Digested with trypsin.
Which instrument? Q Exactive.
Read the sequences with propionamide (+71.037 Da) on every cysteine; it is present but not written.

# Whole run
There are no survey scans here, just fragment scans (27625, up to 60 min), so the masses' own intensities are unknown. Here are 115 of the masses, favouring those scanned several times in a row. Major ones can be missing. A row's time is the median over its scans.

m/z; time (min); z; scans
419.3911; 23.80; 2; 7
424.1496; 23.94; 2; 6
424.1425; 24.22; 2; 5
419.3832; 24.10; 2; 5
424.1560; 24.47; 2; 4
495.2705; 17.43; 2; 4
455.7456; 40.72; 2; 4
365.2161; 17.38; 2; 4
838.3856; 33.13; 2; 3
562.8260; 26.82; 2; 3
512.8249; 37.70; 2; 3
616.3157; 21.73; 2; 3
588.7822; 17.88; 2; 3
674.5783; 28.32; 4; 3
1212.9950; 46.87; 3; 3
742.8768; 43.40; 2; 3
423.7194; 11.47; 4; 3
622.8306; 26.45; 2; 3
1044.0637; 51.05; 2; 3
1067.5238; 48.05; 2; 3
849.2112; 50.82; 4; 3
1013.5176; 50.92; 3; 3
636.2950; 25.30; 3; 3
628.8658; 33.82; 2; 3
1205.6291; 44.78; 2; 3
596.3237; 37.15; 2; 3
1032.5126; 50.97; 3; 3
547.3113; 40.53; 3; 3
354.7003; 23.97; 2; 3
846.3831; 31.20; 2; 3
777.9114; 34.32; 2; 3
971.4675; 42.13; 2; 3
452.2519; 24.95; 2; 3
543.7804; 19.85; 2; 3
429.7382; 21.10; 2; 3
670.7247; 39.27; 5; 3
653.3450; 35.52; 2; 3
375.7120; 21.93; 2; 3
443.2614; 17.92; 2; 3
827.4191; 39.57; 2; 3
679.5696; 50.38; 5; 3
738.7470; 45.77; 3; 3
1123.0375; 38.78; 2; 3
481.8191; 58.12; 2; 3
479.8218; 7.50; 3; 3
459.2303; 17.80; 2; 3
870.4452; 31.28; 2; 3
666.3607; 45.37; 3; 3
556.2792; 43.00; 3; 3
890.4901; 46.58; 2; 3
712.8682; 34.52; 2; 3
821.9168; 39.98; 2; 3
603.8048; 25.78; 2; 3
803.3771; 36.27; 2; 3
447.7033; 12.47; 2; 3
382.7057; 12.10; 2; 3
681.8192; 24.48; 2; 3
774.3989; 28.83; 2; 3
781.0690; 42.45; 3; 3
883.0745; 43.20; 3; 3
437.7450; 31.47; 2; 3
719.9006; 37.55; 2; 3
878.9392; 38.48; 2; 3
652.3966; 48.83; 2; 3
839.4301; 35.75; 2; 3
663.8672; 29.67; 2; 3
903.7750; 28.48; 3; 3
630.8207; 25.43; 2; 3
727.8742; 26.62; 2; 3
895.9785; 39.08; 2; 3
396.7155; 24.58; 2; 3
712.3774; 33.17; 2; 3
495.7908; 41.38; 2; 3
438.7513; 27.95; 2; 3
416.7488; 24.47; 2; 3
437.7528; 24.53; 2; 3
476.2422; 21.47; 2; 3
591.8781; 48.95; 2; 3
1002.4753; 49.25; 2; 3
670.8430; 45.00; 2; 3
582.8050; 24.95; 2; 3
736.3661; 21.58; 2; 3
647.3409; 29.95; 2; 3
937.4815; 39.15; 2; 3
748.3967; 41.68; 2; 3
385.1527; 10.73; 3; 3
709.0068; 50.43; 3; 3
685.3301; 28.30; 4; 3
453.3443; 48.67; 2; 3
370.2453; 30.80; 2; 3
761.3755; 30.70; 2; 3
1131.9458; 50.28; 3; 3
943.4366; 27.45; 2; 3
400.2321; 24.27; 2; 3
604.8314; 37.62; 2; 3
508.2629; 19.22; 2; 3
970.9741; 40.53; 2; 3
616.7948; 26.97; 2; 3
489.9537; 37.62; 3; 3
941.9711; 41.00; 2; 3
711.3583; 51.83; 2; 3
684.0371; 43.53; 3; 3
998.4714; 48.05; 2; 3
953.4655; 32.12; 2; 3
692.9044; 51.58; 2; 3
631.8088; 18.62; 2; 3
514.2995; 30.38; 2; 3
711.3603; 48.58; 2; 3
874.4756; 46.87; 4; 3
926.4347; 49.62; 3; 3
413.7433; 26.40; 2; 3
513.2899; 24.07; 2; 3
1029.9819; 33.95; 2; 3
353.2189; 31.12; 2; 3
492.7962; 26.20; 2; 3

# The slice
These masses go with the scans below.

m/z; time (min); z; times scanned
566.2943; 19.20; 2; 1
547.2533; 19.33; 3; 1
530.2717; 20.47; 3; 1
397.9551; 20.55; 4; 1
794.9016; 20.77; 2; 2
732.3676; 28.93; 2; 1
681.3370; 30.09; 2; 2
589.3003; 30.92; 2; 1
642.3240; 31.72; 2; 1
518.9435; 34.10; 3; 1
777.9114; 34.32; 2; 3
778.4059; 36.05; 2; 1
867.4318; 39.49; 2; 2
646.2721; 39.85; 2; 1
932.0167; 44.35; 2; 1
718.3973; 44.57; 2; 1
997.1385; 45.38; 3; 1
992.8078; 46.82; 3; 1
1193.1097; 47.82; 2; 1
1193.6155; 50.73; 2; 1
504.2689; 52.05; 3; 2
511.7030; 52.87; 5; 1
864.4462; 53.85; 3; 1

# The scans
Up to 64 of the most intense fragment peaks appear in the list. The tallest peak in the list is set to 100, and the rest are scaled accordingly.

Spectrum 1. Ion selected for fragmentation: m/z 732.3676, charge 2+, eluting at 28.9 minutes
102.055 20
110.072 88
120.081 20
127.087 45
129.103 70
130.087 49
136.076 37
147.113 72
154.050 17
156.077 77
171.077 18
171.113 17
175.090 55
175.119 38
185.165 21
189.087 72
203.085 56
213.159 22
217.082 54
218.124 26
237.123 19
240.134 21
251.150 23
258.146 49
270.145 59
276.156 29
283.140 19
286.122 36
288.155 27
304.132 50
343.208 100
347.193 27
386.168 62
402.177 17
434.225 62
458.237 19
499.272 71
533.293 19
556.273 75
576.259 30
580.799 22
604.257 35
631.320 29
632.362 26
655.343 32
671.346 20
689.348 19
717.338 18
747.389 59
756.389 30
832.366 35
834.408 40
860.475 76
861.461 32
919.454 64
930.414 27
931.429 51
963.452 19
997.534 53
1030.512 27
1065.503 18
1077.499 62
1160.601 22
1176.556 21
Candidates:
- AMTYHLDVVSAEK (99%)
Fragment matches: 102.055: imm. E, 110.072: imm. H, 129.103: y1-H2O+, 130.087: y1-NH3+, 136.076: imm. Y, 147.113: y1+, 175.090: a2+, 203.085: b2+, 251.150: internal-HL, 258.146: y2-H2O+, 276.156: y2+, 286.122: b3-H2O+, 304.132: b3+, 347.193: y3+, 402.177: internal-TYH, 434.225: y4+, 499.272: y9++, 533.293: y5+, 576.259: a5+, 580.799: y10++, 604.257: b5+, 631.320: y11++, 632.362: y6+, 689.348: a6+, 717.338: b6+, 747.389: y7+, 832.366: b7+, 860.475: y8+, 931.429: b8+, 997.534: y9+, 1030.512: b9+, 1160.601: y10+

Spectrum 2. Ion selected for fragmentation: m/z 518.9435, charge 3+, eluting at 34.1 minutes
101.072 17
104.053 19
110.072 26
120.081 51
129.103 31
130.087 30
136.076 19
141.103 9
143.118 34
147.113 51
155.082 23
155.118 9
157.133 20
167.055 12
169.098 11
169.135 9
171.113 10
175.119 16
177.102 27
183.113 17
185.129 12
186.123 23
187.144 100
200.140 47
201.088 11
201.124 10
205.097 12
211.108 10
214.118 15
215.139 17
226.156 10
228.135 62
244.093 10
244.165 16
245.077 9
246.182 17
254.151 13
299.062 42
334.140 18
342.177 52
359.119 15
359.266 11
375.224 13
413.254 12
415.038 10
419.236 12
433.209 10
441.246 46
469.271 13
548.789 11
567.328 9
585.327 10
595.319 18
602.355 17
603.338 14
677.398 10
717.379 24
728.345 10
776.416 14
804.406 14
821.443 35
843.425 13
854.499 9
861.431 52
Candidates:
- NLNVPGVGSDQDLVK (99%)
Fragment matches: 101.072: imm. Q, 129.103: y1-H2O+, 130.087: y1-NH3+, 147.113: y1+, 200.140: a2+, 211.108: b2-NH3+, 214.118: internal-GVG, 228.135: b2+, 246.182: y2+, 254.151: internal-VPG, 342.177: b3+, 359.119: internal-DQD, 359.266: y3+, 413.254: a4+, 441.246: b4+, 548.789: y11-H2O++, 567.328: a6+, 585.327: y5-NH3+, 595.319: b6+, 602.355: y5+, 717.379: y6+, 804.406: y7+, 843.425: y8-H2O+, 861.431: y8+

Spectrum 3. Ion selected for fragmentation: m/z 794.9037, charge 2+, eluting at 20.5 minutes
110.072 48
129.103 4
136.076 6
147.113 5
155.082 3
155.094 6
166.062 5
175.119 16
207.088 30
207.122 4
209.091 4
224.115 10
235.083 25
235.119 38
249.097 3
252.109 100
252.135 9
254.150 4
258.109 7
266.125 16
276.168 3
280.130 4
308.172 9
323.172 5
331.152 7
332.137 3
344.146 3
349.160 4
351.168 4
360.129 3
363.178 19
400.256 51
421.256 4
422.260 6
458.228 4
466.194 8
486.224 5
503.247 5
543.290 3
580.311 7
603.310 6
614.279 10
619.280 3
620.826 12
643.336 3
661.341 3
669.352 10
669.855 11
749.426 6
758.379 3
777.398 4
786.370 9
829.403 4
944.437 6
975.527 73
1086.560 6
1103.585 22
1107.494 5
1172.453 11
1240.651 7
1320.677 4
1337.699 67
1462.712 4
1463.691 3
Candidates:
- HNPHQPEYLQAVR (99%)
Fragment matches: 110.072: imm. H, 136.076: imm. Y, 175.119: y1+, 224.115: a2+, 235.083: b2-NH3+, 235.119: internal-PH, 252.109: b2+, 266.125: internal-HQ, 331.152: b3-H2O+, 332.137: b3-NH3+, 349.160: b3+, 363.178: internal-PHQ, 458.228: a4+, 486.224: b4+, 503.247: internal-PEYL, 543.290: y9-H2O++, 614.279: b5+, 620.826: y10++, 669.352: y11++, 669.855: y11++ isotope, 749.426: y6+, 975.527: y8+, 1086.560: y9-NH3+, 1103.585: y9+, 1240.651: y10+, 1320.677: y11-NH3+, 1337.699: y11+
Further peaks fit a co-eluting peptide: QPAADYDADQDPGVK, 2+, precursor 795.36. Ions: 147.113: y1+, 400.256: y4+, 829.403: y8+, 944.437: y9+, 1107.494: y10+

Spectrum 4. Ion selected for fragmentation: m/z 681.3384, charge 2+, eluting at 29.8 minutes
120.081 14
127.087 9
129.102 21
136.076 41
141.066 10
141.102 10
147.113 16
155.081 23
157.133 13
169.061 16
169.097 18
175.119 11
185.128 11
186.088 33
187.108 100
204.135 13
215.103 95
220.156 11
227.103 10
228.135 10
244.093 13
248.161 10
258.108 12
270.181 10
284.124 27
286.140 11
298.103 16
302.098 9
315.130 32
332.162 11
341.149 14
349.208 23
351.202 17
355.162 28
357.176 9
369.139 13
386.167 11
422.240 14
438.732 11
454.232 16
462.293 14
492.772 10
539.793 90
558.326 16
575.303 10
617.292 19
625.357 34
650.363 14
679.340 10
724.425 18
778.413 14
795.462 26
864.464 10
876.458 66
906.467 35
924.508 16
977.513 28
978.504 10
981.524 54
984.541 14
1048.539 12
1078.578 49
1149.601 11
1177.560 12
Candidates: unknown

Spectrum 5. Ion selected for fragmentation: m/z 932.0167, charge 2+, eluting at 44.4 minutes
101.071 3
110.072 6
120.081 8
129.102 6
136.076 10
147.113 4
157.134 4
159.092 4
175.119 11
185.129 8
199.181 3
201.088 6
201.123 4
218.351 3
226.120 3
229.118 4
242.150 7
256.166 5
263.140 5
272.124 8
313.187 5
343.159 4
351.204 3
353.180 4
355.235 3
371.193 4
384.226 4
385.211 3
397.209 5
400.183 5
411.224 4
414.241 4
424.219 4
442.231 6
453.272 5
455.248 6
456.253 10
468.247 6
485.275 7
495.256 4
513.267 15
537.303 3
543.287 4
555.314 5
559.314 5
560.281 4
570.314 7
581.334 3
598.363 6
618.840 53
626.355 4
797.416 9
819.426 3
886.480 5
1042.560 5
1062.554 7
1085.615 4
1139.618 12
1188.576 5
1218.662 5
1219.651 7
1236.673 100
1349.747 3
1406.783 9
Candidates:
- LAAEAGLPPGVLNVVNGDR as its M+1 isotope (99%)
Fragment matches: 157.134: a2+, 175.119: y1+, 185.129: b2+, 201.088: internal-AE, 242.150: internal-AGL, 256.166: b3+, 272.124: internal-AAE, 313.187: internal-NVV, 351.204: internal-PPGV, 371.193: internal-EAGL, 384.226: internal-GVLN, 385.211: b4+, 456.253: b5+, 485.275: a6+, 495.256: b6-H2O+, 513.267: b6+, 560.281: y5+, 570.314: y11++, 618.840: y12++, 626.355: b7+, 886.480: y8+, 1042.560: y10+, 1139.618: y11+, 1218.662: y12-H2O+, 1219.651: y12-NH3+, 1236.673: y12+, 1349.747: y13+, 1406.783: y14+

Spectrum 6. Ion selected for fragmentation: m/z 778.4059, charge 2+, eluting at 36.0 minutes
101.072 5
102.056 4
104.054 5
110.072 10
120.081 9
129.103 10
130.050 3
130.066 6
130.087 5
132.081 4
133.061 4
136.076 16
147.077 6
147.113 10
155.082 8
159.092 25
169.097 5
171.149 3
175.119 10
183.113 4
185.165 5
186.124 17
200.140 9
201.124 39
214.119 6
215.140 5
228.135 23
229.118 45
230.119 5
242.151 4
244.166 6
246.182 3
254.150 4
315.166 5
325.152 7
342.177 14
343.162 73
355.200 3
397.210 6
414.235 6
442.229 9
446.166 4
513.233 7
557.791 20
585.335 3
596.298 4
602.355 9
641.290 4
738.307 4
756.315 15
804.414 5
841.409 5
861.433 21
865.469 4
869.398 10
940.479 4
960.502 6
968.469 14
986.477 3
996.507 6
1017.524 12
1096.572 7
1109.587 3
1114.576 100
Against scan 2, the neutral mass is about 0.99 Da heavier. The peaks in common include scan 2's y1+, y2+, y5+, y7+ and y8+. Moved by the same mass: that scan's b2+ to 229.118, b3+ to 343.162, b4+ to 442.229.
Candidates:
- N(deam)LNVPGVGSDQDLVK (70%)
- NLN(deam)VPGVGSDQDLVK (25%)
Fragment matches for the first candidate: 101.072: imm. Q, 129.103: y1-H2O+, 130.087: y1-NH3+, 147.113: y1+, 155.082: internal-PG, 186.124: internal-NV-CO, 200.140: internal-LN-CO, 201.124: a2+, 214.119: internal-NV, 228.135: internal-LN, 229.118: b2+, 246.182: y2+, 254.150: internal-VPG, 315.166: a3+, 325.152: b3-H2O+, 343.162: b3+, 414.235: a4+, 442.229: b4+, 513.233: internal-PGVGSD, 557.791: y11++, 602.355: y5+, 804.414: y7+, 861.433: y8+, 960.502: y9+, 1017.524: y10+, 1096.572: y11-H2O+, 1114.576: y11+

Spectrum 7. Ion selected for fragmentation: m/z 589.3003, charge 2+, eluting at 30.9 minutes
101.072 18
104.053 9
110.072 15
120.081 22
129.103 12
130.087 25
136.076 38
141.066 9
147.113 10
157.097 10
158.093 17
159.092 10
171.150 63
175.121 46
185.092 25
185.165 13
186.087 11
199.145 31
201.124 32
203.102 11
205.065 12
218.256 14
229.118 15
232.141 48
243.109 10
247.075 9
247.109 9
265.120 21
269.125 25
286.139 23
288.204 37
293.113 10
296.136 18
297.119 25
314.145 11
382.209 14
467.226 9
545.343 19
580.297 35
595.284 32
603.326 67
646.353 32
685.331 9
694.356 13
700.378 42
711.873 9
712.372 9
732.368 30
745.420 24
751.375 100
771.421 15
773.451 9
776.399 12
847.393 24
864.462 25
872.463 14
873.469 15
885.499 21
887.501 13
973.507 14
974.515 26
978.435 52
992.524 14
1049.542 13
Candidates:
- QGGAIGVFTDGR (99%)
Fragment matches: 101.072: a1+, 120.081: imm. F, 158.093: a2+, 175.121: y1+, 186.087: b2+, 232.141: y2+, 243.109: b3+, 296.136: b4-H2O+, 297.119: b4-NH3+, 314.145: b4+, 467.226: b6-NH3+, 580.297: prec-H2O++, 595.284: y5+, 694.356: y6+, 712.372: b8-H2O+, 751.375: y7+, 864.462: y8+, 974.515: y10-H2O+, 992.524: y10+, 1049.542: y11+

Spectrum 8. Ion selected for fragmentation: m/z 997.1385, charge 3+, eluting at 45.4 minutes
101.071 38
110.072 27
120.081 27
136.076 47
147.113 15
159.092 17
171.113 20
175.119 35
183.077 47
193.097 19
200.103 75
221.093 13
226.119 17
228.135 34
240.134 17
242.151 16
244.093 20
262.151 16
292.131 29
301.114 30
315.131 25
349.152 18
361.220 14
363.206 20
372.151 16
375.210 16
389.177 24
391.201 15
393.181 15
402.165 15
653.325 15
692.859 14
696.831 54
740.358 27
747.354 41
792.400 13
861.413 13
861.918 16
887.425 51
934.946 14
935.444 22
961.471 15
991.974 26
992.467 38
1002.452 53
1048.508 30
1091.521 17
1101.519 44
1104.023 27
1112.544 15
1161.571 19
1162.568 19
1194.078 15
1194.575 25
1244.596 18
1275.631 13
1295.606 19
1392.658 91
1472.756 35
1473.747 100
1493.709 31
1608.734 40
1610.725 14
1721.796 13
Candidates:
- AQDGQTYQLNFIDTPGHVDFSYEVSR as its M+2 isotope (99%)
Fragment matches: 101.071: imm. Q, 110.072: imm. H, 120.081: imm. F, 136.076: imm. Y, 175.119: y1+, 183.077: b2-NH3+, 200.103: b2+, 228.135: internal-LN, 242.151: internal-QL, 244.093: internal-QD, 262.151: y2+, 292.131: internal-YQ, 301.114: internal-QDG, 315.131: b3+, 361.220: y3+, 372.151: b4+, 393.181: internal-QTY, 402.165: internal-DGQT, 653.325: y5+, 696.831: y12++, 740.358: y6+, 747.354: y13++, 861.413: y15++, 861.918: y15++ isotope, 887.425: y7+, 934.946: y16++, 935.444: y16++ isotope, 991.974: y17++, 992.467: y17++ isotope, 1002.452: y8+, 1048.508: y18++, 1101.519: y9+, 1104.023: y19-NH3++, 1112.544: y19++, 1194.078: y20++, 1194.575: y20++ isotope, 1244.596: y21++, 1295.606: y11+, 1392.658: y12+, 1493.709: y13+, 1608.734: y14+, 1721.796: y15+

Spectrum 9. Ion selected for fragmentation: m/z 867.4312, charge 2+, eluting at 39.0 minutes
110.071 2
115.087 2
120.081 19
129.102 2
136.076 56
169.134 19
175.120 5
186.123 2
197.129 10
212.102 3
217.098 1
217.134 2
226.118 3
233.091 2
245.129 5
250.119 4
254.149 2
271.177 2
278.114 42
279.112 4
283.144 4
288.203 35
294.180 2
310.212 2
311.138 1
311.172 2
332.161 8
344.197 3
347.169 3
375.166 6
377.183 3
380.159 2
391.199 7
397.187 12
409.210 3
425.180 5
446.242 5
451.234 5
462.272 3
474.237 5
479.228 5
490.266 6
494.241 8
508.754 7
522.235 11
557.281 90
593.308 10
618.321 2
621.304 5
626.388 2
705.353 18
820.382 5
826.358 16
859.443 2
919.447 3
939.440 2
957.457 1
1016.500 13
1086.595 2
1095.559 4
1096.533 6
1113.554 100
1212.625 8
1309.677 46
Candidates:
- GGYFPVPPVDSSQDIR (50%)
- GGYFPVPPVDSSQDLR (50%)
Fragment matches for the first candidate: 120.081: imm. F, 136.076: imm. Y, 169.134: internal-PV-CO, 175.120: y1+, 197.129: internal-PV, 217.134: internal-FP-CO, 245.129: internal-FP, 250.119: a3+, 271.177: y2-NH3+, 278.114: b3+, 283.144: internal-YF-CO, 288.203: y2+, 294.180: internal-PVP, 311.138: internal-YF, 344.197: internal-FPV, 397.187: a4+, 409.210: internal-PPVD, 425.180: b4+, 494.241: a5+, 508.754: y9++, 522.235: b5+, 557.281: y10++, 593.308: a6+, 618.321: y5+, 621.304: b6+, 705.353: y6+, 820.382: y7+, 919.447: y8+, 1016.500: y9+, 1096.533: y10-NH3+, 1113.554: y10+, 1212.625: y11+, 1309.677: y12+

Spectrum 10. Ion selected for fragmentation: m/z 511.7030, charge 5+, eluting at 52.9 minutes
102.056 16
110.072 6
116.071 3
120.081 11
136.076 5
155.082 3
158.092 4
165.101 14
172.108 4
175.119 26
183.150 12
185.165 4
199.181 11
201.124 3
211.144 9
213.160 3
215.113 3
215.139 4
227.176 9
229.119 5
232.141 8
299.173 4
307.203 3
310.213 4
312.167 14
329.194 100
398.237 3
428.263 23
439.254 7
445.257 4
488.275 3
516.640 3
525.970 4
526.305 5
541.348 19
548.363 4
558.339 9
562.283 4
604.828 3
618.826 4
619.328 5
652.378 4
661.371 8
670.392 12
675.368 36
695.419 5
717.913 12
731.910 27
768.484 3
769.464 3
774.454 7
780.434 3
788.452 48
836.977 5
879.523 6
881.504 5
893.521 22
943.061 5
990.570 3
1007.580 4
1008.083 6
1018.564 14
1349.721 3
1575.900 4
Candidates:
- LLIAHFWHPPHLIPLVEIVPGR (99%)
Fragment matches: 102.056: imm. E, 110.072: imm. H, 120.081: imm. F, 155.082: internal-PG, 158.092: y1-NH3+, 165.101: y3++, 175.119: y1+, 183.150: internal-IP-CO, 185.165: internal-LV-CO, 199.181: a2+, 201.124: internal-VE-CO, 211.144: internal-IP, 213.160: internal-LV, 215.113: y2-NH3+, 227.176: b2+, 229.119: internal-VE, 232.141: y2+, 310.213: internal-PLV, 312.167: y3-NH3+, 329.194: y3+, 428.263: y4+, 439.254: internal-PLVE, 445.257: internal-PPHL, 488.275: b12+++, 525.970: b13+++, 526.305: b13+++ isotope, 541.348: y5+, 558.339: internal-PPHLI, 652.378: y6-H2O+, 670.392: y6+, 675.368: b11++, 695.419: b6+, 731.910: b12++, 769.464: y7+, 788.452: b13++, 836.977: b14++, 881.504: b7+, 893.521: b15++, 943.061: b16++, 990.570: a8+, 1007.580: b17++, 1008.083: b17++ isotope, 1018.564: b8+, 1349.721: b11+, 1575.900: b13+

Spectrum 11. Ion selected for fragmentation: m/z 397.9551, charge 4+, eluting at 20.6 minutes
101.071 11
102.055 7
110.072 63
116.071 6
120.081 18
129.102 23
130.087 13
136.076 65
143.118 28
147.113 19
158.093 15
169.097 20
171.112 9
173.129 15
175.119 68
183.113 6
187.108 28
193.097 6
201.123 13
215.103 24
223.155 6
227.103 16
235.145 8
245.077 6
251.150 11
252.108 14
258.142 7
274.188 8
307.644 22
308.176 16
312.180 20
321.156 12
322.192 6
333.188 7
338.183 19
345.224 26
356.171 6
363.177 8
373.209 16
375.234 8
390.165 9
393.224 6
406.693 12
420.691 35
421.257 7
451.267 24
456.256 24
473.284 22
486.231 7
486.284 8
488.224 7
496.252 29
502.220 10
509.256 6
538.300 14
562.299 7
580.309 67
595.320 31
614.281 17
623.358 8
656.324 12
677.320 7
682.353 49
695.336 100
The same neutral mass as scan 3, at another charge and at about the same time. Recurring here: scan 3's b2+, b5+ and y1+.
Candidates:
- HNPHQPEYLQAVR (99%)
Fragment matches: 101.071: imm. Q, 102.055: imm. E, 110.072: imm. H, 136.076: imm. Y, 158.093: y1-NH3+, 175.119: y1+, 252.108: b2+, 274.188: y2+, 307.644: b5++, 345.224: y3+, 356.171: b6++, 363.177: internal-PHQ, 390.165: internal-PEY, 420.691: b7++, 456.256: y4-NH3+, 473.284: y4+, 502.220: b8++, 614.281: b5+

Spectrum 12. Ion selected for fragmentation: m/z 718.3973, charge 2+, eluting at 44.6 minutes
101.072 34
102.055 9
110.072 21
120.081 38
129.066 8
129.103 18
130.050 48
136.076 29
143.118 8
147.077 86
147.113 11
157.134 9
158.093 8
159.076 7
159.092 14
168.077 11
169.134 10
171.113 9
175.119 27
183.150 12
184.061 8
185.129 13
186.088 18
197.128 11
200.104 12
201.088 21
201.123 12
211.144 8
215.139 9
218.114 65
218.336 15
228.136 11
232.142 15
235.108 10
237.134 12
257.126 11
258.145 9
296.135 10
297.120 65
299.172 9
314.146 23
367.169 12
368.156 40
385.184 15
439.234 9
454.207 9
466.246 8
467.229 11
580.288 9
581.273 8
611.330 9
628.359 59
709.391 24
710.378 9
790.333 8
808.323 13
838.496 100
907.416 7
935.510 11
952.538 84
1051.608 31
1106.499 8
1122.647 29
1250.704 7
Candidates:
- QGQAVNPLPWLGR (99%)
Fragment matches: 101.072: a1+, 143.118: internal-AV-CO, 158.093: a2+, 159.092: imm. W, 168.077: b2-H2O+, 171.113: internal-AV, 175.119: y1+, 183.150: internal-PL-CO, 186.088: b2+, 200.104: internal-QA, 211.144: internal-PL, 232.142: y2+, 257.126: internal-GQA, 296.135: b3-H2O+, 297.120: b3-NH3+, 299.172: internal-QAV, 314.146: b3+, 368.156: b4-NH3+, 385.184: b4+, 466.246: b5-H2O+, 467.229: b5-NH3+, 580.288: b6-H2O+, 581.273: b6-NH3+, 611.330: y5-NH3+, 628.359: y5+, 709.391: prec-H2O++, 838.496: y7+, 935.510: y8-NH3+, 952.538: y8+, 1051.608: y9+, 1122.647: y10+, 1250.704: y11+

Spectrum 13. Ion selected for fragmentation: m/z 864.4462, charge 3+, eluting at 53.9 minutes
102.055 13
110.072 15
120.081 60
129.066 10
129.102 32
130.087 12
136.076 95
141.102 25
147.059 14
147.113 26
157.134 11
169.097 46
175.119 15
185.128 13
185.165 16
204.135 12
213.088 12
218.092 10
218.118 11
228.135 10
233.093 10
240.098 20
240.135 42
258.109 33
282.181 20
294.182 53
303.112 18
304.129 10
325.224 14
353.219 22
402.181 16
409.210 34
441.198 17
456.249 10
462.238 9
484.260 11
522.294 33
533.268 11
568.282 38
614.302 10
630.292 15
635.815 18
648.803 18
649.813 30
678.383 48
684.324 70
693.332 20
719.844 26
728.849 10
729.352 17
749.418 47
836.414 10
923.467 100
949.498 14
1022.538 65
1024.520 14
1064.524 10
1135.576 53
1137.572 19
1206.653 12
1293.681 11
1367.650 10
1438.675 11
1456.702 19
Candidates:
- APALMAGHSLGEYSALVCAGVLDFK (90%)
Fragment matches: 102.055: imm. E, 110.072: imm. H, 120.081: imm. F, 129.066: internal-AG, 129.102: y1-H2O+, 130.087: y1-NH3+, 136.076: imm. Y, 141.102: a2+, 147.113: y1+, 157.134: internal-AL-CO, 169.097: b2+, 185.128: internal-AL, 228.135: internal-AGV, 240.135: b3+, 282.181: internal-PAL, 294.182: y2+, 303.112: internal-CAG, 325.224: a4+, 353.219: b4+, 402.181: internal-VCAG, 409.210: y3+, 462.238: y8++, 484.260: b5+, 522.294: y4+, 568.282: b12++, 649.813: b13++, 678.383: y6+, 684.324: b14-H2O++, 693.332: b14++, 719.844: b15-H2O++, 728.849: b15++, 729.352: b15++ isotope, 749.418: y7+, 836.414: b9+, 923.467: y8+, 949.498: b10+, 1022.538: y9+, 1206.653: y11+, 1293.681: y12+, 1367.650: b14-H2O+, 1438.675: b15-H2O+, 1456.702: b15+

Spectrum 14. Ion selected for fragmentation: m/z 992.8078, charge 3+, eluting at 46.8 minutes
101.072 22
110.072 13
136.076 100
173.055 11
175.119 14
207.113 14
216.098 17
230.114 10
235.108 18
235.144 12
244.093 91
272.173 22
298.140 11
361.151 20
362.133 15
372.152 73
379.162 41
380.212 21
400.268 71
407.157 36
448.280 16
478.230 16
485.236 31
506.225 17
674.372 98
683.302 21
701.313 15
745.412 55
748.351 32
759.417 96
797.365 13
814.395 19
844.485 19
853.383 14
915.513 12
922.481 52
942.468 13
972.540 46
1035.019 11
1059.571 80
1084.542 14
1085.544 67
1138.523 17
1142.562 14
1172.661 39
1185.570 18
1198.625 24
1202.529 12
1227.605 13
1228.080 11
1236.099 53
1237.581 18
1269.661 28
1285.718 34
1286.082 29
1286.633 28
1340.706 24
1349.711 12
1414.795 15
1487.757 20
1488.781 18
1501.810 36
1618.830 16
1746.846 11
Candidates:
- GDAYVTSDVGQHQMFAALYYPFDKPR (99%)
Fragment matches: 101.072: imm. Q, 110.072: imm. H, 136.076: imm. Y, 173.055: b2+, 175.119: y1+, 207.113: internal-AY-CO, 216.098: a3+, 235.108: internal-AY, 244.093: b3+, 272.173: y2+, 379.162: a4+, 380.212: y6++, 400.268: y3+, 407.157: b4+, 478.230: a5+, 506.225: b5+, 759.417: y6+, 922.481: y7+, 942.468: y15++, 1035.019: y17++, 1084.542: y18++, 1085.544: y8+, 1185.570: y20++, 1198.625: y9+, 1236.099: y21++, 1269.661: y10+, 1340.706: y11+, 1487.757: y12+
Further peaks fit a co-eluting peptide: NEQISELLSGAVAPETLSK, 2+, precursor 993.53. Ions: 372.152: b3+, 448.280: y4+, 485.236: b4+, 674.372: y6+, 701.313: b6+, 745.412: y7+, 814.395: b7+, 915.513: y9+, 972.540: y10+, 1059.571: y11+, 1172.661: y12+, 1501.810: y15+

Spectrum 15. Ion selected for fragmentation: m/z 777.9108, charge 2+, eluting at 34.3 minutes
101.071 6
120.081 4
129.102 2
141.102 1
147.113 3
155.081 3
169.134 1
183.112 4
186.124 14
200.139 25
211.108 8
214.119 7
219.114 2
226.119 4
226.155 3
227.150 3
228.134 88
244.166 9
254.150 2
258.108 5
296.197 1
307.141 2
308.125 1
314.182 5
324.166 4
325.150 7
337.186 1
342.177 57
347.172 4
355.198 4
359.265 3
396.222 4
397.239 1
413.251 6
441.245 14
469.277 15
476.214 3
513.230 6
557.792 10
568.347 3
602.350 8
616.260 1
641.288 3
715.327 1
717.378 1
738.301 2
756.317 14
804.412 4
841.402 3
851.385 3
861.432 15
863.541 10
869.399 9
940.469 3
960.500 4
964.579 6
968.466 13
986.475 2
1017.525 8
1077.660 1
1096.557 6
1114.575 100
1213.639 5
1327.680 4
Same neutral mass as scan 2, in a different charge state and at about the same time. Recurring here: that scan's b3+, b4+, y1+, y3+, y5+, y6+, y7+ and y8+.
Candidates:
- NLNVPGVGSDQDLVK (99%)
Fragment matches: 101.071: imm. Q, 129.102: y1-H2O+, 147.113: y1+, 155.081: internal-PG, 186.124: internal-NV-CO, 200.139: a2+, 211.108: b2-NH3+, 214.119: internal-NV, 228.134: b2+, 254.150: internal-VPG, 314.182: a3+, 324.166: b3-H2O+, 325.150: b3-NH3+, 342.177: b3+, 359.265: y3+, 413.251: a4+, 441.245: b4+, 513.230: internal-PGVGSD, 557.792: y11++, 602.350: y5+, 717.378: y6+, 804.412: y7+, 861.432: y8+, 960.500: y9+, 1017.525: y10+, 1096.557: y11-H2O+, 1114.575: y11+, 1213.639: y12+, 1327.680: y13+

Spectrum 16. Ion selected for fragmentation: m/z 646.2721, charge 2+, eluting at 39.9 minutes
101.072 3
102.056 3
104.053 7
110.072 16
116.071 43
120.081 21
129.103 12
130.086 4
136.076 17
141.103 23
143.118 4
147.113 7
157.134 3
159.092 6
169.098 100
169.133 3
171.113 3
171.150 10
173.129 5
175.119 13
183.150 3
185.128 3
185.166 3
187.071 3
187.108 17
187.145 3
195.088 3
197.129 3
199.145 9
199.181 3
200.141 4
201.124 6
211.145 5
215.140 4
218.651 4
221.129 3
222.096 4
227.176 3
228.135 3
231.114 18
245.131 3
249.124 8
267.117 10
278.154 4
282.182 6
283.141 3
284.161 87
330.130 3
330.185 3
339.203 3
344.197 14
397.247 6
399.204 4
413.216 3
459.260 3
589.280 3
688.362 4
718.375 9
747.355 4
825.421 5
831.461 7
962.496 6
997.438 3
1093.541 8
Candidates:
- MYNIDDFDMK (30%)
Fragment matches: 104.053: imm. M, 120.081: imm. F, 129.103: y1-H2O+, 130.086: y1-NH3+, 136.076: imm. Y, 147.113: y1+, 267.117: a2+, 278.154: y2+, 997.438: y8+
Further peaks fit a co-eluting peptide: VVMMLATEELR, 2+, precursor 646.34. Ions: 175.119: y1+, 199.145: b2+, 330.185: b3+, 718.375: y6+, 831.461: y7+, 962.496: y8+, 1093.541: y9+

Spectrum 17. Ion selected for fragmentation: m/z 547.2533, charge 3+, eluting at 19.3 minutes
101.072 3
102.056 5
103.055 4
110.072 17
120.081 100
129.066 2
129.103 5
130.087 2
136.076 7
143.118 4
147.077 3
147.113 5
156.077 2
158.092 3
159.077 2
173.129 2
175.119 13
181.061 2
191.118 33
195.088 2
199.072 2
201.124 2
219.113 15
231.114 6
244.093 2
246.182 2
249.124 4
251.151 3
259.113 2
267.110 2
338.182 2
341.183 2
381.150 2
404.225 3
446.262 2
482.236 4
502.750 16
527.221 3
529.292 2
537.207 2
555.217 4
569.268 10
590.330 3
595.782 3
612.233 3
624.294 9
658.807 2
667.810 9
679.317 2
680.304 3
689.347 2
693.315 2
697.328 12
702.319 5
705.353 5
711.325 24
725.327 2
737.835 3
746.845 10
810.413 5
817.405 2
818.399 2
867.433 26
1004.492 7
Candidates:
- FASSGGEHGIQSGSYR (99%)
Fragment matches: 101.072: imm. Q, 102.056: imm. E, 110.072: imm. H, 120.081: imm. F, 136.076: imm. Y, 158.092: y1-NH3+, 159.077: internal-AS, 175.119: y1+, 191.118: a2+, 195.088: internal-HG, 219.113: b2+, 244.093: internal-GGE, 267.110: internal-EH, 338.182: y2+, 381.150: internal-GGEH, 482.236: y4+, 502.750: y9++, 569.268: y5+, 595.782: y11++, 624.294: y12++, 658.807: y13-H2O++, 667.810: y13++, 679.317: y6-H2O+, 680.304: y6-NH3+, 697.328: y6+, 702.319: y14-H2O++, 711.325: y14++, 737.835: y15-H2O++, 746.845: y15++, 810.413: y7+, 867.433: y8+, 1004.492: y9+

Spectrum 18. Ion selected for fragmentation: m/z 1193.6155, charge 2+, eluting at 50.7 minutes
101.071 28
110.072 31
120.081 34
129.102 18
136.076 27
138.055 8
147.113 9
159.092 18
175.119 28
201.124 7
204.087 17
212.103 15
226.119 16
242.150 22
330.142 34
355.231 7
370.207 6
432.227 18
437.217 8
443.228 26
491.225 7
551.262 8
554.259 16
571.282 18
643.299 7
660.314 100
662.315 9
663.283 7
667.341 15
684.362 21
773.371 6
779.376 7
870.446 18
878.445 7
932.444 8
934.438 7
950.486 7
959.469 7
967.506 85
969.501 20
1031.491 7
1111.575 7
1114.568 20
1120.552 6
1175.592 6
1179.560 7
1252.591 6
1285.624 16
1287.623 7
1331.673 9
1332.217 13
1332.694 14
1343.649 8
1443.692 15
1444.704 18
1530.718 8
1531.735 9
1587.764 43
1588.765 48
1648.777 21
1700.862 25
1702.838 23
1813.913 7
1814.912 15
Candidates:
- SNQLQILGSGTGNFPPIPEMQR as its M+2 isotope (50%)
- SNQLQILGSGTGNFPPLPEMQR as its M+2 isotope (50%)
Fragment matches for the first candidate: 101.071: imm. Q, 120.081: imm. F, 175.119: y1+, 242.150: internal-QL, 330.142: b3+, 355.231: internal-LQI, 370.207: internal-QLQ, 443.228: b4+, 554.259: b5-NH3+, 571.282: b5+, 643.299: y5-NH3+, 660.314: y5+, 667.341: b6-NH3+, 684.362: b6+, 870.446: y7+, 950.486: y8-NH3+, 967.506: y8+, 1114.568: y9+, 1285.624: y11+, 1443.692: y13+, 1444.704: y13+ isotope, 1530.718: y14+, 1587.764: y15+, 1588.765: y15+ isotope, 1700.862: y16+, 1813.913: y17+, 1814.912: y17+ isotope

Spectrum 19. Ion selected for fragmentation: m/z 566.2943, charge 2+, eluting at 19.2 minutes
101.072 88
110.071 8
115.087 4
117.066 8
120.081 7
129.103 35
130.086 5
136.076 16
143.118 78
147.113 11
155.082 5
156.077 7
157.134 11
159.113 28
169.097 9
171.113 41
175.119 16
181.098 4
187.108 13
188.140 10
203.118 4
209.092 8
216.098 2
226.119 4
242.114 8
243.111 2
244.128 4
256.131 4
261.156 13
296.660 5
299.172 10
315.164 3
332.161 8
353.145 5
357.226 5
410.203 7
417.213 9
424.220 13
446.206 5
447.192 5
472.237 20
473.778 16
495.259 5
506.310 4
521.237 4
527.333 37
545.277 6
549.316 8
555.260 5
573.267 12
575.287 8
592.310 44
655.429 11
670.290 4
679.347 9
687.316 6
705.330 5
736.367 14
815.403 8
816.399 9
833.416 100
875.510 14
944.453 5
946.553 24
Candidates:
- GLQPGSPAYNK (99%)
Fragment matches: 101.072: imm. Q, 129.103: y1-H2O+, 130.086: y1-NH3+, 136.076: imm. Y, 143.118: a2+, 147.113: y1+, 155.082: internal-PG, 169.097: internal-PA, 171.113: b2+, 226.119: internal-QP, 242.114: internal-PGS, 244.128: y2-NH3+, 256.131: internal-SPA, 261.156: y2+, 296.660: y5++, 299.172: b3+, 332.161: internal-PAY, 410.203: internal-PGSPA, 417.213: y8++, 424.220: y3+, 446.206: internal-PAYN, 472.237: y9-H2O++, 495.259: y4+, 573.267: internal-PGSPAY, 575.287: y5-NH3+, 592.310: y5+, 679.347: y6+, 736.367: y7+, 815.403: y8-H2O+, 816.399: y8-NH3+, 833.416: y8+, 944.453: y9-NH3+

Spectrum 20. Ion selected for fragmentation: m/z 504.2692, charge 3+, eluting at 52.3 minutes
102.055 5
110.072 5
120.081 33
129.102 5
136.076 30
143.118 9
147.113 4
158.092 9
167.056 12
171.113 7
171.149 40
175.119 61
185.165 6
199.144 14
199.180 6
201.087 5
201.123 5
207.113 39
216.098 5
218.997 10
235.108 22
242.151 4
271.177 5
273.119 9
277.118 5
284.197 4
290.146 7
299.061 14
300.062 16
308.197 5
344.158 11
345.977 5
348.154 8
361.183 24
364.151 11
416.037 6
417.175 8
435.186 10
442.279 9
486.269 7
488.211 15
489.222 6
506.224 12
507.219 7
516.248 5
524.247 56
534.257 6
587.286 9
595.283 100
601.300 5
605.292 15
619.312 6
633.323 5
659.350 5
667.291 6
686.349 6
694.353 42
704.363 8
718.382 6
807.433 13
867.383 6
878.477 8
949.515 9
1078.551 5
Candidates:
- VVSFEAALVAYADR (99%)
Fragment matches: 102.055: imm. E, 120.081: imm. F, 136.076: imm. Y, 143.118: internal-VA-CO, 158.092: y1-NH3+, 171.113: internal-VA, 171.149: a2+, 175.119: y1+, 199.144: b2+, 201.087: internal-EA, 207.113: internal-SF-CO, 235.108: internal-SF, 273.119: y2-NH3+, 277.118: internal-FE, 284.197: internal-ALV, 290.146: y2+, 344.158: y3-NH3+, 348.154: internal-FEA, 361.183: y3+, 364.151: internal-SFE, 435.186: internal-SFEA, 507.219: y4-NH3+, 524.247: y4+, 595.283: y5+, 633.323: b6+, 686.349: b7-H2O+, 694.353: y6+, 704.363: b7+, 807.433: y7+, 878.477: y8+, 949.515: y9+, 1078.551: y10+

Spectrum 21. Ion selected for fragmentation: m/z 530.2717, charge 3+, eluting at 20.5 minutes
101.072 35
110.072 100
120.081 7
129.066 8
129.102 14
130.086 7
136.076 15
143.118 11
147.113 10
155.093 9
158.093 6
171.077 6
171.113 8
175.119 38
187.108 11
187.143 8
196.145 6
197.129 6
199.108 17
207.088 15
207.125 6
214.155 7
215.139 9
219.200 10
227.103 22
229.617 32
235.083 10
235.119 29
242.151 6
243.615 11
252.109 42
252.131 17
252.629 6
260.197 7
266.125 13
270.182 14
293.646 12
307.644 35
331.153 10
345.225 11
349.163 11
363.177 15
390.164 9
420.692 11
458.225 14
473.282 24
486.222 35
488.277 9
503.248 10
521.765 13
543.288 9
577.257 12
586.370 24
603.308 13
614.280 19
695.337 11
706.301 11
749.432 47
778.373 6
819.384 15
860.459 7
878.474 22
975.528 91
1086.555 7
The same neutral mass as scan 3, in a different charge state and at about the same time. The peaks in common include scan 3's b2+, b3+, b4+, b5+, y1+, y6+ and y8+.
Candidates:
- HNPHQPEYLQAVR (99%)
Fragment matches: 101.072: imm. Q, 110.072: imm. H, 136.076: imm. Y, 143.118: internal-AV-CO, 158.093: y1-NH3+, 171.113: internal-AV, 175.119: y1+, 199.108: internal-PE-CO, 207.125: internal-PH-CO, 214.155: internal-LQ-CO, 227.103: internal-PE, 235.083: b2-NH3+, 235.119: internal-PH, 242.151: internal-LQ, 243.615: b4++, 252.109: b2+, 266.125: internal-HQ, 307.644: b5++, 331.153: b3-H2O+, 345.225: y3+, 349.163: b3+, 363.177: internal-PHQ, 390.164: internal-PEY, 420.692: b7++, 458.225: a4+, 473.282: y4+, 486.222: b4+, 503.248: internal-PEYL, 543.288: y9-H2O++, 586.370: y5+, 614.280: b5+, 749.432: y6+, 860.459: y7-H2O+, 878.474: y7+, 975.528: y8+, 1086.555: y9-NH3+

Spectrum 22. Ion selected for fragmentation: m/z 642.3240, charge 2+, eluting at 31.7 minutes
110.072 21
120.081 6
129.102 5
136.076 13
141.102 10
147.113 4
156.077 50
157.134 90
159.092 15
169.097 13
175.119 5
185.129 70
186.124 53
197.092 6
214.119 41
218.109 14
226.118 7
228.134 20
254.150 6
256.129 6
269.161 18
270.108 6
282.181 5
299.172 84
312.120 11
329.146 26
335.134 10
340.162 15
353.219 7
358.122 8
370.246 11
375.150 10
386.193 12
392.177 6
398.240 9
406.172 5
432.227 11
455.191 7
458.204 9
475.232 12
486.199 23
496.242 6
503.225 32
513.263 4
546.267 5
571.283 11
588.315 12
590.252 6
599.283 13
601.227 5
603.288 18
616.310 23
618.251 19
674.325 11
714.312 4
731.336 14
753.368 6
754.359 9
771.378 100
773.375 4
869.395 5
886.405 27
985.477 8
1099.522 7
Candidates:
- ALNVDPAGNYIH (99%)
Fragment matches: 110.072: imm. H, 136.076: imm. Y, 141.102: internal-PA-CO, 156.077: y1+, 157.134: a2+, 169.097: internal-PA, 185.129: b2+, 186.124: internal-NV-CO, 214.119: internal-NV, 226.118: internal-PAG, 228.134: internal-LN, 269.161: y2+, 299.172: b3+, 329.146: internal-NVD, 335.134: internal-GNY, 340.162: internal-PAGN, 370.246: a4+, 386.193: y7++, 398.240: b4+, 406.172: internal-AGNY, 432.227: y3+, 496.242: b5-NH3+, 503.225: internal-PAGNY, 513.263: b5+, 546.267: y4+, 603.288: y5+, 616.310: internal-PAGNYI, 674.325: y6+, 754.359: y7-NH3+, 771.378: y7+, 886.405: y8+, 985.477: y9+, 1099.522: y10+

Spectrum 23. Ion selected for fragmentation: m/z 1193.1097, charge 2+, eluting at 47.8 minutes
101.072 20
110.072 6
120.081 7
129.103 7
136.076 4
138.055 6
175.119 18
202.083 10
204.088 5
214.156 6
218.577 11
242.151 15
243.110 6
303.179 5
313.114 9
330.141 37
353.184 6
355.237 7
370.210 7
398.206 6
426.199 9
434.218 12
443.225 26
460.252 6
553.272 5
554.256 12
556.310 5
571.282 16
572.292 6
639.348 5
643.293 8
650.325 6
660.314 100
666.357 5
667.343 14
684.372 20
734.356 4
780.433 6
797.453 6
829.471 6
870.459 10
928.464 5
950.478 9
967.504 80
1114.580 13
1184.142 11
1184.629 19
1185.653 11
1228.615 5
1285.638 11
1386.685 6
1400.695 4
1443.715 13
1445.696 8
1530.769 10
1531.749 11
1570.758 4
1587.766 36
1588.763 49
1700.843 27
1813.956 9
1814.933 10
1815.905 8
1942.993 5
Candidates:
- SNQLQILGSGTGNFPPIPEMQR as its M+1 isotope (50%)
- SNQLQILGSGTGNFPPLPEMQR as its M+1 isotope (50%)
Fragment matches for the first candidate: 101.072: imm. Q, 120.081: imm. F, 175.119: y1+, 202.083: b2+, 214.156: internal-QL-CO, 242.151: internal-QL, 243.110: internal-NQ, 303.179: y2+, 313.114: b3-NH3+, 330.141: b3+, 355.237: internal-LQI, 370.210: internal-QLQ, 426.199: b4-NH3+, 434.218: y3+, 443.225: b4+, 553.272: b5-H2O+, 554.256: b5-NH3+, 571.282: b5+, 643.293: y5-NH3+, 660.314: y5+, 666.357: b6-H2O+, 667.343: b6-NH3+, 684.372: b6+, 780.433: b7-NH3+, 797.453: b7+, 870.459: y7+, 950.478: y8-NH3+, 967.504: y8+, 1114.580: y9+, 1228.615: y10+, 1285.638: y11+, 1386.685: y12+, 1400.695: b14-NH3+, 1443.715: y13+, 1587.766: y15+, 1588.763: y15+ isotope, 1700.843: y16+

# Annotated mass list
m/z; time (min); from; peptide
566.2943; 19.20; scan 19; GLQPGSPAYNK
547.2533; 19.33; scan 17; FASSGGEHGIQSGSYR
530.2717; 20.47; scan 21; HNPHQPEYLQAVR
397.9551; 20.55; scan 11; HNPHQPEYLQAVR
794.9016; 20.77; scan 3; HNPHQPEYLQAVR
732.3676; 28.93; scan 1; AMTYHLDVVSAEK
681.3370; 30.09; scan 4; not assigned
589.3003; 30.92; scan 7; QGGAIGVFTDGR
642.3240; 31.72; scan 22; ALNVDPAGNYIH
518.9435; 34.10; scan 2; NLNVPGVGSDQDLVK
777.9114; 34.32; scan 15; NLNVPGVGSDQDLVK
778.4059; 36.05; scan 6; N(deam)LNVPGVGSDQDLVK (site uncertain)
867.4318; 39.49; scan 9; GGYFPVPPVDSSQDIR (I or L uncertain)
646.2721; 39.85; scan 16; MYNIDDFDMK (only a guess)
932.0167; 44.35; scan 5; LAAEAGLPPGVLNVVNGDR as its M+1 isotope
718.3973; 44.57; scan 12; QGQAVNPLPWLGR
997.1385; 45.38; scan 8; AQDGQTYQLNFIDTPGHVDFSYEVSR as its M+2 isotope
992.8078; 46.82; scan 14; GDAYVTSDVGQHQMFAALYYPFDKPR
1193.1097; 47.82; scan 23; SNQLQILGSGTGNFPPIPEMQR as its M+1 isotope (I or L uncertain)
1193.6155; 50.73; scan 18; SNQLQILGSGTGNFPPIPEMQR as its M+2 isotope (I or L uncertain)
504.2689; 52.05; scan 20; VVSFEAALVAYADR
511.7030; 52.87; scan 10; LLIAHFWHPPHLIPLVEIVPGR
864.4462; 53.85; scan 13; APALMAGHSLGEYSALVCAGVLDFK